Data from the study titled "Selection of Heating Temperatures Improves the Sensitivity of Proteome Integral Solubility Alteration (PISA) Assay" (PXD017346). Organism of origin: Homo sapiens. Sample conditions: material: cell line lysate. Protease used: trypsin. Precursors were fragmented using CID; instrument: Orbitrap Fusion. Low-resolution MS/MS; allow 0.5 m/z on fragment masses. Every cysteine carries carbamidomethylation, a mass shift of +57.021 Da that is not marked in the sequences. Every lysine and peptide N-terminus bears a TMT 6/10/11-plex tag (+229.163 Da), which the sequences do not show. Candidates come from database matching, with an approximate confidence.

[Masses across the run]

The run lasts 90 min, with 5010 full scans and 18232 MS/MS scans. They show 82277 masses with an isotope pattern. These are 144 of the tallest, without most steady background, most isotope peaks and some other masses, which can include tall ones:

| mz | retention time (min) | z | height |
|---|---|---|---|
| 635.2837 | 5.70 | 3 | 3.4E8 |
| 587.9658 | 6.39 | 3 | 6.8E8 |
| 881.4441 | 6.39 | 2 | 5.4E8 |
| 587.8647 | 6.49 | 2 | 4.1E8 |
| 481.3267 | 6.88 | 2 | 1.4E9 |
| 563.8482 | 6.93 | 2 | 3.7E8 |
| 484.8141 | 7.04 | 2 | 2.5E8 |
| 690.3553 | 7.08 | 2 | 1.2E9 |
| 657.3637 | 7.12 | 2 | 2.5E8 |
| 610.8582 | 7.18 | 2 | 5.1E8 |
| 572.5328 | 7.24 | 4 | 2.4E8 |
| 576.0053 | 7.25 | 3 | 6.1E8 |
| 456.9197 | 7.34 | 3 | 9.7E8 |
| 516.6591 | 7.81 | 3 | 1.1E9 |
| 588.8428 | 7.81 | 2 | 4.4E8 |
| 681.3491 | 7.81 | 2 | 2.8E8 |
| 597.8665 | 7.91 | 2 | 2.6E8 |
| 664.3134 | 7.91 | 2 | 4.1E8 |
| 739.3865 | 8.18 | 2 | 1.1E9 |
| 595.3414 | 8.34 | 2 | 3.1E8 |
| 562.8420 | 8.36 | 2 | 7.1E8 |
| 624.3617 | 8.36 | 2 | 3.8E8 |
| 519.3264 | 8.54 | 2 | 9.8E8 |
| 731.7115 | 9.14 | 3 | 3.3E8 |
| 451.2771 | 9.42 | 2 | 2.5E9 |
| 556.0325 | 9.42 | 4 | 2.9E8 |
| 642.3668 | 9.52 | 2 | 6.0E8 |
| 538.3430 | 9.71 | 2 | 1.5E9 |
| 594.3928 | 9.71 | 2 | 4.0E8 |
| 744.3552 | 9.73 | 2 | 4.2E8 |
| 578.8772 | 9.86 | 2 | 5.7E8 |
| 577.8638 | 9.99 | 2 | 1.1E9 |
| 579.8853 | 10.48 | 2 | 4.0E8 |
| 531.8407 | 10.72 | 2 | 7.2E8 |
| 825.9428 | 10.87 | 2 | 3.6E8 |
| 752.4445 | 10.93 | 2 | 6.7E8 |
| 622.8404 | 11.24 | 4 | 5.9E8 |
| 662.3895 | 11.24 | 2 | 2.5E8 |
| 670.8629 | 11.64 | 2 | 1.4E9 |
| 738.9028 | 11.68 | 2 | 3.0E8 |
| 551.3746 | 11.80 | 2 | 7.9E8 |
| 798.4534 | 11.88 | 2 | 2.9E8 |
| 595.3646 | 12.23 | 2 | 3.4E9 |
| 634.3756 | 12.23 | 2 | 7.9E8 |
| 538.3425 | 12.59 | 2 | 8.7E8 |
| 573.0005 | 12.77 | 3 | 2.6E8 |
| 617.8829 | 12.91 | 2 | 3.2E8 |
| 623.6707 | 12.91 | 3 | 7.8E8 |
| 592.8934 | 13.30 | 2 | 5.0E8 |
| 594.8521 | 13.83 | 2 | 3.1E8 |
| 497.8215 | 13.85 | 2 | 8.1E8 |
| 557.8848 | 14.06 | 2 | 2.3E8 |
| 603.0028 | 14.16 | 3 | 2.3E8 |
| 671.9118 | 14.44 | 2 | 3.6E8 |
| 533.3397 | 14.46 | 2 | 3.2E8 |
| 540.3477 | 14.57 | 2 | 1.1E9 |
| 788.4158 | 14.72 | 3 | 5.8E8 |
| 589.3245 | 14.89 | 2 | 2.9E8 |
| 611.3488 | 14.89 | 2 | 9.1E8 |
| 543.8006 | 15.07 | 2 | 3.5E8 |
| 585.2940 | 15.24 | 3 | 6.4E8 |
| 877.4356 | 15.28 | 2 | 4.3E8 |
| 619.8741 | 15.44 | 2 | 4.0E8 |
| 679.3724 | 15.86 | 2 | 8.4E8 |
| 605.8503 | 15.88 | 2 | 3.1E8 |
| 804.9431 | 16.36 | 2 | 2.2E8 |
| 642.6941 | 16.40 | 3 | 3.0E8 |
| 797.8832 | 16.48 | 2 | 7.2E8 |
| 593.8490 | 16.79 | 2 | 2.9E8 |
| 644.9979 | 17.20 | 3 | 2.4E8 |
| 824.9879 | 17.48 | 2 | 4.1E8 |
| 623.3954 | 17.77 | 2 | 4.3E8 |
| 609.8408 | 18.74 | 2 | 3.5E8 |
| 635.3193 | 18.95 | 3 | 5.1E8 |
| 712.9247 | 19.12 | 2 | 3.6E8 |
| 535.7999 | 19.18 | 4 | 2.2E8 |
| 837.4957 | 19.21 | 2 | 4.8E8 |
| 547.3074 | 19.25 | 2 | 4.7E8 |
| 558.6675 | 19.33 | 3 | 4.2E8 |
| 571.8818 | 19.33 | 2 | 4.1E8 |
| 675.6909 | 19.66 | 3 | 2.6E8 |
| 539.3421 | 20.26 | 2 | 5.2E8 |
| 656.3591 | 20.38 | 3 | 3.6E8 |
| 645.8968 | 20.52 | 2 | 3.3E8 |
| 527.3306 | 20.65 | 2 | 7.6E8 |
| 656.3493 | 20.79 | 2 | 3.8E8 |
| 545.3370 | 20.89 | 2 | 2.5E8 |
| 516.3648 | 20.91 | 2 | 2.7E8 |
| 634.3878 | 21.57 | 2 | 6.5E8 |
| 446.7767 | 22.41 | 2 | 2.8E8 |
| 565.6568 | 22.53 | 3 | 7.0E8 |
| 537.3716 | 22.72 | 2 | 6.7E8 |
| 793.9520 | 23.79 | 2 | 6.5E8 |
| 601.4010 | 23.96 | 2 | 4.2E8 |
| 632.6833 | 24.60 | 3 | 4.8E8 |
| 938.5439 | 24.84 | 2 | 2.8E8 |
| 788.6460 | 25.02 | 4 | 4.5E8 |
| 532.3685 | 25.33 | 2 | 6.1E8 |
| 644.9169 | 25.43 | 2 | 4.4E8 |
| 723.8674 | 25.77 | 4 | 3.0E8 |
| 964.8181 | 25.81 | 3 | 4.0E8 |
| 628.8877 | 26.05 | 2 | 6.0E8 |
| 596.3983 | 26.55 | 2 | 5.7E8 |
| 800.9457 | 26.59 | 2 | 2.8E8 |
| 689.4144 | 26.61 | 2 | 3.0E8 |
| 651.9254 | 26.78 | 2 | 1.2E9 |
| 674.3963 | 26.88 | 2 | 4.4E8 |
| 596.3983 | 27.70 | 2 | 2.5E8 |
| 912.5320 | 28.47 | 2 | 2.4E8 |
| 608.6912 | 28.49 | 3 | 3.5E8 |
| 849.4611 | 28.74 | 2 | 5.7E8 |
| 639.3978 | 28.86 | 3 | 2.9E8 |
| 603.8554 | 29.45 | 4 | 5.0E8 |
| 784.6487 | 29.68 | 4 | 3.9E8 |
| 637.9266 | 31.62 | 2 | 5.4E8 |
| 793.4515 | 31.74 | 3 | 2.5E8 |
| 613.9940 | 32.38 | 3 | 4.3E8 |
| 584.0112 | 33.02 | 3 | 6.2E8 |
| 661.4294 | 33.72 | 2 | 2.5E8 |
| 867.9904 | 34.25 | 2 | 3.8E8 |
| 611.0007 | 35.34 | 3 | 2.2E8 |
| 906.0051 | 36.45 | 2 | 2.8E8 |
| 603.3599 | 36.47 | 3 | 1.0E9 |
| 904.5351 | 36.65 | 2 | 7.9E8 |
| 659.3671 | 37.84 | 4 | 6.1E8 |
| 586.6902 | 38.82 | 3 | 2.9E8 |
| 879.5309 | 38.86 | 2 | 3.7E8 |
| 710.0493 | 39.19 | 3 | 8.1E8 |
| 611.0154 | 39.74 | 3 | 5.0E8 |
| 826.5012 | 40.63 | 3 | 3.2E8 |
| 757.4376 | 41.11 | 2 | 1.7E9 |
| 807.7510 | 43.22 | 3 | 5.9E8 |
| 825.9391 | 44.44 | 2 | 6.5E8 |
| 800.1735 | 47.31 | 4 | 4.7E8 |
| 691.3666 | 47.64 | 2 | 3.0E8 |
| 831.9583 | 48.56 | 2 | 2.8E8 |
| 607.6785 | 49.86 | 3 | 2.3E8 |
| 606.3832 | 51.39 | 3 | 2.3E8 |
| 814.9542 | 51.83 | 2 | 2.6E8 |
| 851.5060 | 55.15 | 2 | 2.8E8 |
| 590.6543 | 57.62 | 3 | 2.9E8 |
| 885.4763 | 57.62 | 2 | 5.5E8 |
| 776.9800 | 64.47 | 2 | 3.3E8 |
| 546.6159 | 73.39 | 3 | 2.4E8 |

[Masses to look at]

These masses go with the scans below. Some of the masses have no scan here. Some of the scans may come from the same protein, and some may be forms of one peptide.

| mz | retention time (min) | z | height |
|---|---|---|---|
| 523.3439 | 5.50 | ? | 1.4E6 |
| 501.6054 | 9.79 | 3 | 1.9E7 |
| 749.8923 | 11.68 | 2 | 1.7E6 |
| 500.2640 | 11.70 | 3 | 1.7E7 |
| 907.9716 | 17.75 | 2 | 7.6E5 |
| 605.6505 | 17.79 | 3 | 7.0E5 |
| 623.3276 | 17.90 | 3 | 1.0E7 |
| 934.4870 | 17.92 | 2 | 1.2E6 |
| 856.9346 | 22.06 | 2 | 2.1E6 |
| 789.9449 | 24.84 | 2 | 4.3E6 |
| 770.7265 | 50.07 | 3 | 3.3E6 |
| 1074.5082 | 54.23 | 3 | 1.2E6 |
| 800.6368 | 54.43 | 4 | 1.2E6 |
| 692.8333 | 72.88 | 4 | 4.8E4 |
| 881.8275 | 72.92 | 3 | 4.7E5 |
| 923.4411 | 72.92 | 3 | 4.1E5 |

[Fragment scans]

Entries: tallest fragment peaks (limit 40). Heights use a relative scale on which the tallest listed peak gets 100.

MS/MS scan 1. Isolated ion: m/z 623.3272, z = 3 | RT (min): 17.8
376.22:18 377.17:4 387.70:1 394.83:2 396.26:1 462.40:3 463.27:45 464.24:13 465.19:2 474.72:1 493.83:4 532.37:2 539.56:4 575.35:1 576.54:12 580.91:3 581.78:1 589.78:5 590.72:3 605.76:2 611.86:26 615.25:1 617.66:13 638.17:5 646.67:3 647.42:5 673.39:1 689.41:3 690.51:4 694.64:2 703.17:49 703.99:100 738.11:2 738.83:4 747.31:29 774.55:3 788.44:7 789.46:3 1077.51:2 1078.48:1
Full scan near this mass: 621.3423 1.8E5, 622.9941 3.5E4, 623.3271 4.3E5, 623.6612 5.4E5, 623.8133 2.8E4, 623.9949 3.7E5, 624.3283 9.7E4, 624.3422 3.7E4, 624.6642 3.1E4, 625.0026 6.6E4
Fragment ions: {"y1 +K": 376.22, "y2 +S": 463.27, "y3 +L": 576.54, "y4 +N": 690.51, "b4": 689.41, "b5 +V": 788.44, "b7 +CE": 1077.51, "b7 2+": 539.56, "b8 2+ +T": 589.78, "b10 2+ +NL": 703.17, "b11 2+ +S": 747.31, "y5-NH3": 774.55, "b8-H2O 2+": 580.91, "b11-H2O 2+": 738.11, "precursor-H2O 3+": 617.66, "y1 iso1": 377.17, "y2 iso1": 464.24, "b5 iso1": 789.46, "b7 iso1": 1078.48}
Sequence: DMVNVCETNLSK
Conf.: 99%

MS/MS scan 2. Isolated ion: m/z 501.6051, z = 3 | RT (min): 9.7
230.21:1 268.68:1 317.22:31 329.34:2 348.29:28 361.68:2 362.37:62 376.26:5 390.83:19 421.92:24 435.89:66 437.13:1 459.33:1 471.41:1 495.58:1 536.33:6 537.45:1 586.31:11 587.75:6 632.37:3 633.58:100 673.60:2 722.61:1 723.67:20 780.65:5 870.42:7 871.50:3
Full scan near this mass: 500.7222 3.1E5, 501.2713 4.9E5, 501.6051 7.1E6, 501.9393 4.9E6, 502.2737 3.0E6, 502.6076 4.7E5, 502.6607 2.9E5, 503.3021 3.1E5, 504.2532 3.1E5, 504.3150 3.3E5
Fragment ions: {"y1 +K": 376.26, "y2 +C": 536.33, "y3 +P": 633.58, "y3 2+": 317.22, "y4 +F": 780.65, "y4 2+": 390.83, "y7 2+ +PCH": 587.75, "b1 +V": 329.34, "b3 +PC": 586.31, "b4 +H": 723.67, "b4 2+": 362.37, "b5 +F": 870.42, "b5 2+": 435.89, "y2 iso1": 537.45, "b5 iso1": 871.50}
Sequence: VPCHFPCK
Conf.: 99%

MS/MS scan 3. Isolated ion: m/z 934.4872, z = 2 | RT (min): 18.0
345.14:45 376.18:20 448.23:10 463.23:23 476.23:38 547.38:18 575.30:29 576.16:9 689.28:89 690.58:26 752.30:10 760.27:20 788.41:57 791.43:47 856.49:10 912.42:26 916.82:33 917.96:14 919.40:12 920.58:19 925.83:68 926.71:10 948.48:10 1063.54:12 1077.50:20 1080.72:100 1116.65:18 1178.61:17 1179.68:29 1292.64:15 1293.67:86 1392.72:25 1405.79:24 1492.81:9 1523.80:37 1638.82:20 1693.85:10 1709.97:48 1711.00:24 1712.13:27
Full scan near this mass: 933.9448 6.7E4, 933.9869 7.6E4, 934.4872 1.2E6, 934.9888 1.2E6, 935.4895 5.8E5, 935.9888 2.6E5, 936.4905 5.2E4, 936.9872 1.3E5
Same neutral mass as scan 1, at another charge and at about the same time. The peaks in common include scan 1's b4, b5, b7, y1, y2 and y4.
Fragment ions: {"y1 +K": 376.18, "y2 +S": 463.23, "y4 +NL": 690.58, "y5 +T": 791.43, "y6 +E": 920.58, "y7 +C": 1080.72, "y8 +V": 1179.68, "y9 +N": 1293.67, "y10 +V": 1392.72, "y11 +M": 1523.80, "b1 +D": 345.14, "b2 +M": 476.23, "b3 +V": 575.30, "b4 +N": 689.28, "b5 +V": 788.41, "b6 +C": 948.48, "b7 +E": 1077.50, "b8 +T": 1178.61, "b9 +N": 1292.64, "b10 +L": 1405.79, "b11 +S": 1492.81, "y7-NH3": 1063.54, "a2": 448.23, "a3": 547.38, "a5": 760.27, "precursor-H2O 2+": 925.83, "b3 iso1": 576.16}
Sequence: DMVNVCETNLSK
Conf.: 99%

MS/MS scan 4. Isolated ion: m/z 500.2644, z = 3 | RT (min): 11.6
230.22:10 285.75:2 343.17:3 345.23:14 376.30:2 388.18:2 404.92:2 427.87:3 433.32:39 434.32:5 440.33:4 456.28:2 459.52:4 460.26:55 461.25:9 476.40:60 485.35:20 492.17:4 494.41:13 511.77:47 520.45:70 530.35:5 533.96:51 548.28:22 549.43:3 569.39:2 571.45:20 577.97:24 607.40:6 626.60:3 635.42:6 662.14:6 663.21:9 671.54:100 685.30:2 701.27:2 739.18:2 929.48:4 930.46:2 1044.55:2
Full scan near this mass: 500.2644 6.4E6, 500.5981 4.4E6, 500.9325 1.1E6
Fragment ions: {"y1 +K": 376.30, "y2 +G": 433.32, "y3 +D": 548.28, "y4 +D[+21.9819]": 685.30, "y4 2+": 343.17, "y6 2+ +LL": 456.28, "y7 2+ +Q": 520.45, "y8 2+ +D": 577.97, "b1 +D": 345.23, "b2 +D": 460.26, "b4 +QL": 701.27, "b6 2+ +LD[+21.9819]": 476.40, "b7 2+ +D": 533.96, "y3-H2O": 530.35, "b3-NH3": 571.45, "precursor-H2O 3+": 494.41, "y2 iso1": 434.32, "b2 iso1": 461.25, "y3 iso1": 549.43}
Sequence: DDQLLDDGK with a sodium ion in place of a proton (+21.982 Da); the site is not settled
Conf.: 90%

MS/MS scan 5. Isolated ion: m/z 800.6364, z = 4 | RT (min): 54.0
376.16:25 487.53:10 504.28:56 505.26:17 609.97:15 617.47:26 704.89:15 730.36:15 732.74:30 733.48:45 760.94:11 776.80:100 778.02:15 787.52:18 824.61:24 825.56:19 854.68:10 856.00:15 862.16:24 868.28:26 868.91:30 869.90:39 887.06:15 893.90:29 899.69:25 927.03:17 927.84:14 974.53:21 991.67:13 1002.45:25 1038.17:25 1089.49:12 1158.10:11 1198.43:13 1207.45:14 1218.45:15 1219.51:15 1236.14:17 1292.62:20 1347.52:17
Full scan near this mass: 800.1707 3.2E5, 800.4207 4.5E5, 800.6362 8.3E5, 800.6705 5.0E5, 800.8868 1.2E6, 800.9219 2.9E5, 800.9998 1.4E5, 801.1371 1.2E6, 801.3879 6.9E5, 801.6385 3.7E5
Fragment ions: {"y1 +K": 376.16, "y2 +Q": 504.28, "y3 +I": 617.47, "y5 +GL": 787.52, "y12 2+": 776.80, "y14 2+ +GE": 869.90, "y15 2+ +D": 927.03, "y16 2+ +E": 991.67, "b6": 974.53, "b7 +D": 1089.49, "b8 +E": 1218.45, "b8 2+": 609.97, "b9 +E": 1347.52, "b13 2+": 868.28, "b19 2+": 1207.45, "b4 or y4": 730.36, "y2 iso1": 505.26}
Sequence: LEEEDEDEEDGESGCTFLVGLIQK
Conf.: 99%

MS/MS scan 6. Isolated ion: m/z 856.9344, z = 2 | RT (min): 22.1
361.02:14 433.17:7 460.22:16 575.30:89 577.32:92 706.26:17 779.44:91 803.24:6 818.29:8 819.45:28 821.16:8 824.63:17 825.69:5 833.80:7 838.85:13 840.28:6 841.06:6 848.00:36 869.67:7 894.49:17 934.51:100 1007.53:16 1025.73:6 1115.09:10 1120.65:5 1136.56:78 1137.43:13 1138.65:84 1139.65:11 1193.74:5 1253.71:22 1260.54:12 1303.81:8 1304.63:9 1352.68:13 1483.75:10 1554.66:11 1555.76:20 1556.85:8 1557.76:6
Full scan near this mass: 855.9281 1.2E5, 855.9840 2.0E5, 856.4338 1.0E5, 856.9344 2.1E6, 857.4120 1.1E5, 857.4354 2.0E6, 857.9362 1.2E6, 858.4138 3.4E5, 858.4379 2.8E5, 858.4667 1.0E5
Fragment ions: {"y2 +GK": 433.17, "y4 +GS": 577.32, "y6 +SD": 779.44, "y7 +D": 894.49, "y8 +L": 1007.53, "y9 +M": 1138.65, "y10 +D": 1253.71, "y11 +V": 1352.68, "b2 +MV": 460.22, "b3 +D": 575.30, "b4 +M": 706.26, "b5 +L": 819.45, "b6 +D": 934.51, "b8 +SD": 1136.56, "b9 +G": 1193.74, "y9-H2O": 1120.65, "precursor-H2O 2+": 848.00, "b8 iso1": 1137.43, "y9 iso1": 1139.65}
Sequence: MVDMLDSDGSGK
Conf.: 99%

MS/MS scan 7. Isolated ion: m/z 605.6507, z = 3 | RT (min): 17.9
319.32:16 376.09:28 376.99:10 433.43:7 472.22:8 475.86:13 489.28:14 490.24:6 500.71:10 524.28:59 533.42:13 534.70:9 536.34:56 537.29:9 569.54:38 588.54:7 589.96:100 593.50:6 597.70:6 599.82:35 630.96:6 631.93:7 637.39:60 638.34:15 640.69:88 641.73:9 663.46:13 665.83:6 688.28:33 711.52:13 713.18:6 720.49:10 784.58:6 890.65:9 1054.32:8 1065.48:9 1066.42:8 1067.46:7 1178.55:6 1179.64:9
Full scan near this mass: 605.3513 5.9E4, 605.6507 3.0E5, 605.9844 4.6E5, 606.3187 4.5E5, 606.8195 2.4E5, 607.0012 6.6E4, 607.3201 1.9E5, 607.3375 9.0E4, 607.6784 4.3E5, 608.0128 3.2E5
Fragment ions: {"y2 +CK": 536.34, "y3 +T": 637.39, "y3 2+": 319.32, "y5 2+ +DI": 433.43, "b7 2+": 475.86, "b8 +D": 1065.48, "b8 2+": 533.42, "b9 +I": 1178.55, "b9 2+": 589.96, "b10 2+ +T": 640.69, "b11 2+ +C": 720.49, "b8-H2O 2+": 524.28, "b11-H2O 2+": 711.52, "y1 or y4 2+": 376.09, "y2 iso1": 537.29, "y3 iso1": 638.34, "b8 iso1": 1066.42}
Sequence: GENSYGLDITCK
Conf.: 99%

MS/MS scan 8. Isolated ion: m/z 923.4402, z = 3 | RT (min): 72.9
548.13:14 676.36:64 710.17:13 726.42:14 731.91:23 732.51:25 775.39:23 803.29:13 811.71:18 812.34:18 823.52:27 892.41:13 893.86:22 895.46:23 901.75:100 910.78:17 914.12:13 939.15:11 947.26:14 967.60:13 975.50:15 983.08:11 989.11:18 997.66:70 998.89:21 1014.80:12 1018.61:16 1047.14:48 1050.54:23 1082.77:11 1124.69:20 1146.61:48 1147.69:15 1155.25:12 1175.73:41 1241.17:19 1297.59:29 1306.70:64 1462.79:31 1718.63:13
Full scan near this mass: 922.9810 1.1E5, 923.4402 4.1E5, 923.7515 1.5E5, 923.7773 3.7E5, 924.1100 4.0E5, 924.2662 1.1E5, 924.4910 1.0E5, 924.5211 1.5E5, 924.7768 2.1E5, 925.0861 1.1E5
Fragment ions: {"y5": 676.36, "y6 +V": 775.39, "y8 +QF": 1050.54, "y12": 1462.79, "y12 2+": 731.91, "y13 2+ +C": 812.34, "y14 2+ +Y": 893.86, "b5": 823.52, "b7 +CY": 1146.61, "b8 +C": 1306.70, "b14 2+": 997.66, "b15 2+ +V": 1047.14, "b17 2+ +QE": 1175.73, "b18 2+ +M": 1241.17, "b19 2+ +I": 1297.59, "b7 iso1": 1147.69}
Sequence: FDAFICYCPSDIQFVQEMIR
Conf.: 90%

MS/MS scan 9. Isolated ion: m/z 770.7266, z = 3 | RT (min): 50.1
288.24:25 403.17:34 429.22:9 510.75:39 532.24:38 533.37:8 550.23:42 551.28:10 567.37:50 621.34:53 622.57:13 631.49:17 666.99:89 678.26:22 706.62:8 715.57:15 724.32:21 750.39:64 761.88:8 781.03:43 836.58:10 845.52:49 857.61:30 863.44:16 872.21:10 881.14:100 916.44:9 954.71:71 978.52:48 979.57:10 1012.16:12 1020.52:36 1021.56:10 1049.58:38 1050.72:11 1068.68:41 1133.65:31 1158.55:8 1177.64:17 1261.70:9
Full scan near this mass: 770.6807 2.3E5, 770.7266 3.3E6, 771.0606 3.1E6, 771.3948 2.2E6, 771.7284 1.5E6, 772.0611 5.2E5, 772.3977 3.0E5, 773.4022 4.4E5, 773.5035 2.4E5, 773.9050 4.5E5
Fragment ions: {"y2 +IR": 288.24, "y3 +D": 403.17, "y4 +F": 550.23, "y5 +A": 621.34, "y6 +E": 750.39, "y7 +I": 863.44, "y8 +D": 978.52, "y9 +A": 1049.58, "y10 +Q": 1177.64, "b3 +SNT": 532.24, "b6 2+ +PPM": 429.22, "b7 +Y": 1020.52, "b8 +L": 1133.65, "b9 +Q": 1261.70, "b9 2+": 631.49, "b10 2+ +A": 666.99, "b11 2+ +D": 724.32, "b12 2+ +I": 781.03, "b13 2+ +E": 845.52, "b14 2+ +A": 881.14, "b15 2+ +F": 954.71, "b16 2+ +D": 1012.16, "b17 2+ +I": 1068.68, "b11-H2O 2+": 715.57, "b13-H2O 2+": 836.58, "b14-H2O 2+": 872.21, "y4 iso1": 551.28, "y8 iso1": 979.57, "b7 iso1": 1021.56, "y9 iso1": 1050.72}
Sequence: SNTPPMYLQADIEAFDIR
Conf.: 99%

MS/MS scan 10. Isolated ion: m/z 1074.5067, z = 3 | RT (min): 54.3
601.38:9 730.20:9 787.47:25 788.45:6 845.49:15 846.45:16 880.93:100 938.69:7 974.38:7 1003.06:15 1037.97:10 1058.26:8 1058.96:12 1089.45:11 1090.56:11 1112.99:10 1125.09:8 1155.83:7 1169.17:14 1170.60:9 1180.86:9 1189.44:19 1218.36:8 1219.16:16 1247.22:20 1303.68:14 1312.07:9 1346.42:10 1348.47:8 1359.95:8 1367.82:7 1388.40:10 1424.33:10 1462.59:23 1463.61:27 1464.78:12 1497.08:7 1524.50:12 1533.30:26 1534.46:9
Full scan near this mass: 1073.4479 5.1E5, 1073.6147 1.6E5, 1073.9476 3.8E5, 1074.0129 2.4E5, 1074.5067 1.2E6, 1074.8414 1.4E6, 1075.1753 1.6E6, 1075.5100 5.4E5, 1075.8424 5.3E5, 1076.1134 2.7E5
Fragment ions: {"y5": 787.47, "y11": 1464.78, "y14 2+ +GE[+21.9819]S": 880.93, "y19 2+": 1189.44, "b3 +LEE": 601.38, "b5 +ED": 845.49, "b6 +E": 974.38, "b7 +D": 1089.45, "b10 +EED": 1462.59, "b22 2+": 1359.95, "y5 iso1": 788.45}
Sequence: LEEEDEDEEDGESGCTFLVGLIQK + a sodium ion in place of a proton (+21.982 Da) (site open)
Conf.: 40%
Also possible: anything else (60%)

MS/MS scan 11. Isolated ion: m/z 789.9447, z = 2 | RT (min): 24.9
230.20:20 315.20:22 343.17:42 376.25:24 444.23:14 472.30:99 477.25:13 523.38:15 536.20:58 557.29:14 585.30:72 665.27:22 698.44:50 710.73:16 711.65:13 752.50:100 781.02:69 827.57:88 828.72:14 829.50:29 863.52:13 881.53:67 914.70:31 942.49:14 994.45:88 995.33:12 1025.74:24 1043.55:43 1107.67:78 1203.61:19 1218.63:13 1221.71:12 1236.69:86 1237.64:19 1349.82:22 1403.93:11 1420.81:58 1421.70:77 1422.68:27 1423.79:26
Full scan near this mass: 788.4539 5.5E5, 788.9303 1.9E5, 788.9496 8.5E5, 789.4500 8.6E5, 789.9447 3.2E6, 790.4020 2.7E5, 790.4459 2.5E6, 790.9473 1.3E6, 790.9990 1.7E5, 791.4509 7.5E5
Fragment ions: {"y1 +K": 376.25, "y2 +C": 536.20, "y3 +E": 665.27, "y4 +S": 752.50, "y5 +E": 881.53, "y6 +L": 994.45, "y7 +I": 1107.67, "y8 +E": 1236.69, "b1 +I": 343.17, "b2 +E": 472.30, "b3 +I": 585.30, "b4 +L": 698.44, "b5 +E": 827.57, "b6 +S": 914.70, "b7 +E": 1043.55, "b8 +C": 1203.61, "y5-H2O": 863.52, "y8-H2O": 1218.63, "b7-H2O": 1025.74, "a1": 315.20, "a2": 444.23, "a3": 557.29, "precursor-H2O 2+": 781.02, "b5 iso1": 828.72, "y6 iso1": 995.33, "y8 iso1": 1237.64}
Sequence: IEILESECK
Conf.: 99%

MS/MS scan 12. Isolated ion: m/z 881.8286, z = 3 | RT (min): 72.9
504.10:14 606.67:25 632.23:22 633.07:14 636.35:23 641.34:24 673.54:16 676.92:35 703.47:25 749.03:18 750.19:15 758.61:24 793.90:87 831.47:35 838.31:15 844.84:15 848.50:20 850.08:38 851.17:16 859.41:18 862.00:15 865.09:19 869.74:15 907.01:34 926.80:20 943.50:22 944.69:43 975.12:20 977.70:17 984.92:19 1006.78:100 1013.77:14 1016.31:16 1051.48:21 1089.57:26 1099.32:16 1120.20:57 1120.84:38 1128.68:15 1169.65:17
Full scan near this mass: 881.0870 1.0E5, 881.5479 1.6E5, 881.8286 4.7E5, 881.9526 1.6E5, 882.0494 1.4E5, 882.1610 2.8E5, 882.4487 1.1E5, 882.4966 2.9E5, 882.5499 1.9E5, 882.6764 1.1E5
Fragment ions: {"y4": 504.10, "y5 +Q": 632.23, "y6 +A": 703.47, "y7 +Q": 831.47, "y8 +L": 944.69, "y10 +AL": 1128.68, "b6": 943.50, "b10 2+": 676.92, "b11 2+ +Y": 758.61, "b12 2+ +A": 793.90, "b14 2+ +LL": 907.01, "b16 2+ +QA": 1006.78, "b18 2+ +QV": 1120.20, "b19 2+ +V": 1169.65}
Sequence: NMLLQNPQLAYALLQAQVVMR
Conf.: 90%

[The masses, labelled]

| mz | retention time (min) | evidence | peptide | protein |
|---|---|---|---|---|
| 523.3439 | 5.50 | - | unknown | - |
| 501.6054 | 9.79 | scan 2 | VPCHFPCK | PIGR |
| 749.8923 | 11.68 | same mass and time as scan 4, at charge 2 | DDQLLDDGK + a sodium ion in place of a proton (+21.982 Da) (site open) | ELOB |
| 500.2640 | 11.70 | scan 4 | DDQLLDDGK plus a sodium ion in place of a proton (+21.982 Da), site not determined | ELOB |
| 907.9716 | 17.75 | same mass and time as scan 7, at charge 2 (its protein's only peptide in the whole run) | GENSYGLDITCK | MTM1 (rests on one peptide) |
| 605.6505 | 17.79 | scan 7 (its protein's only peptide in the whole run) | GENSYGLDITCK | MTM1 (rests on one peptide) |
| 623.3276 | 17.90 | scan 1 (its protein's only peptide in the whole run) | DMVNVCETNLSK | PARP4 (rests on one peptide) |
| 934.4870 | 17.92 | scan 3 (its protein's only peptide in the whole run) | DMVNVCETNLSK | PARP4 (rests on one peptide) |
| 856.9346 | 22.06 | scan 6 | MVDMLDSDGSGK | CAPN2 |
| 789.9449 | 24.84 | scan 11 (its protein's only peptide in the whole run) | IEILESECK | HOOK1 (rests on one peptide) |
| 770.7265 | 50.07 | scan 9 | SNTPPMYLQADIEAFDIR | METTL14 |
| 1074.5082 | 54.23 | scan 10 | LEEEDEDEEDGESGCTFLVGLIQK + a sodium ion in place of a proton (+21.982 Da) (site open) (only a guess) | CAPN2, if the peptide is right |
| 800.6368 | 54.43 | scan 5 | LEEEDEDEEDGESGCTFLVGLIQK | CAPN2 |
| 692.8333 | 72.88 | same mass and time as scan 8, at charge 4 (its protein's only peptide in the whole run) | FDAFICYCPSDIQFVQEMIR | MYD88 (rests on one peptide) |
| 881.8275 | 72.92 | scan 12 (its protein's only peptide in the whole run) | NMLLQNPQLAYALLQAQVVMR | CSTF2T (or a close relative) (rests on one peptide) |
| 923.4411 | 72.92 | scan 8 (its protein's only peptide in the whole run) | FDAFICYCPSDIQFVQEMIR | MYD88 (rests on one peptide) |

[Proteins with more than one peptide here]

- Scans 5 and 6: 2 peptides of Calpain-2 catalytic subunit (CAPN2, P17655). These scans cover residues 391-414 and 580-591 of its 700 residues. Scan 10 may belong here too.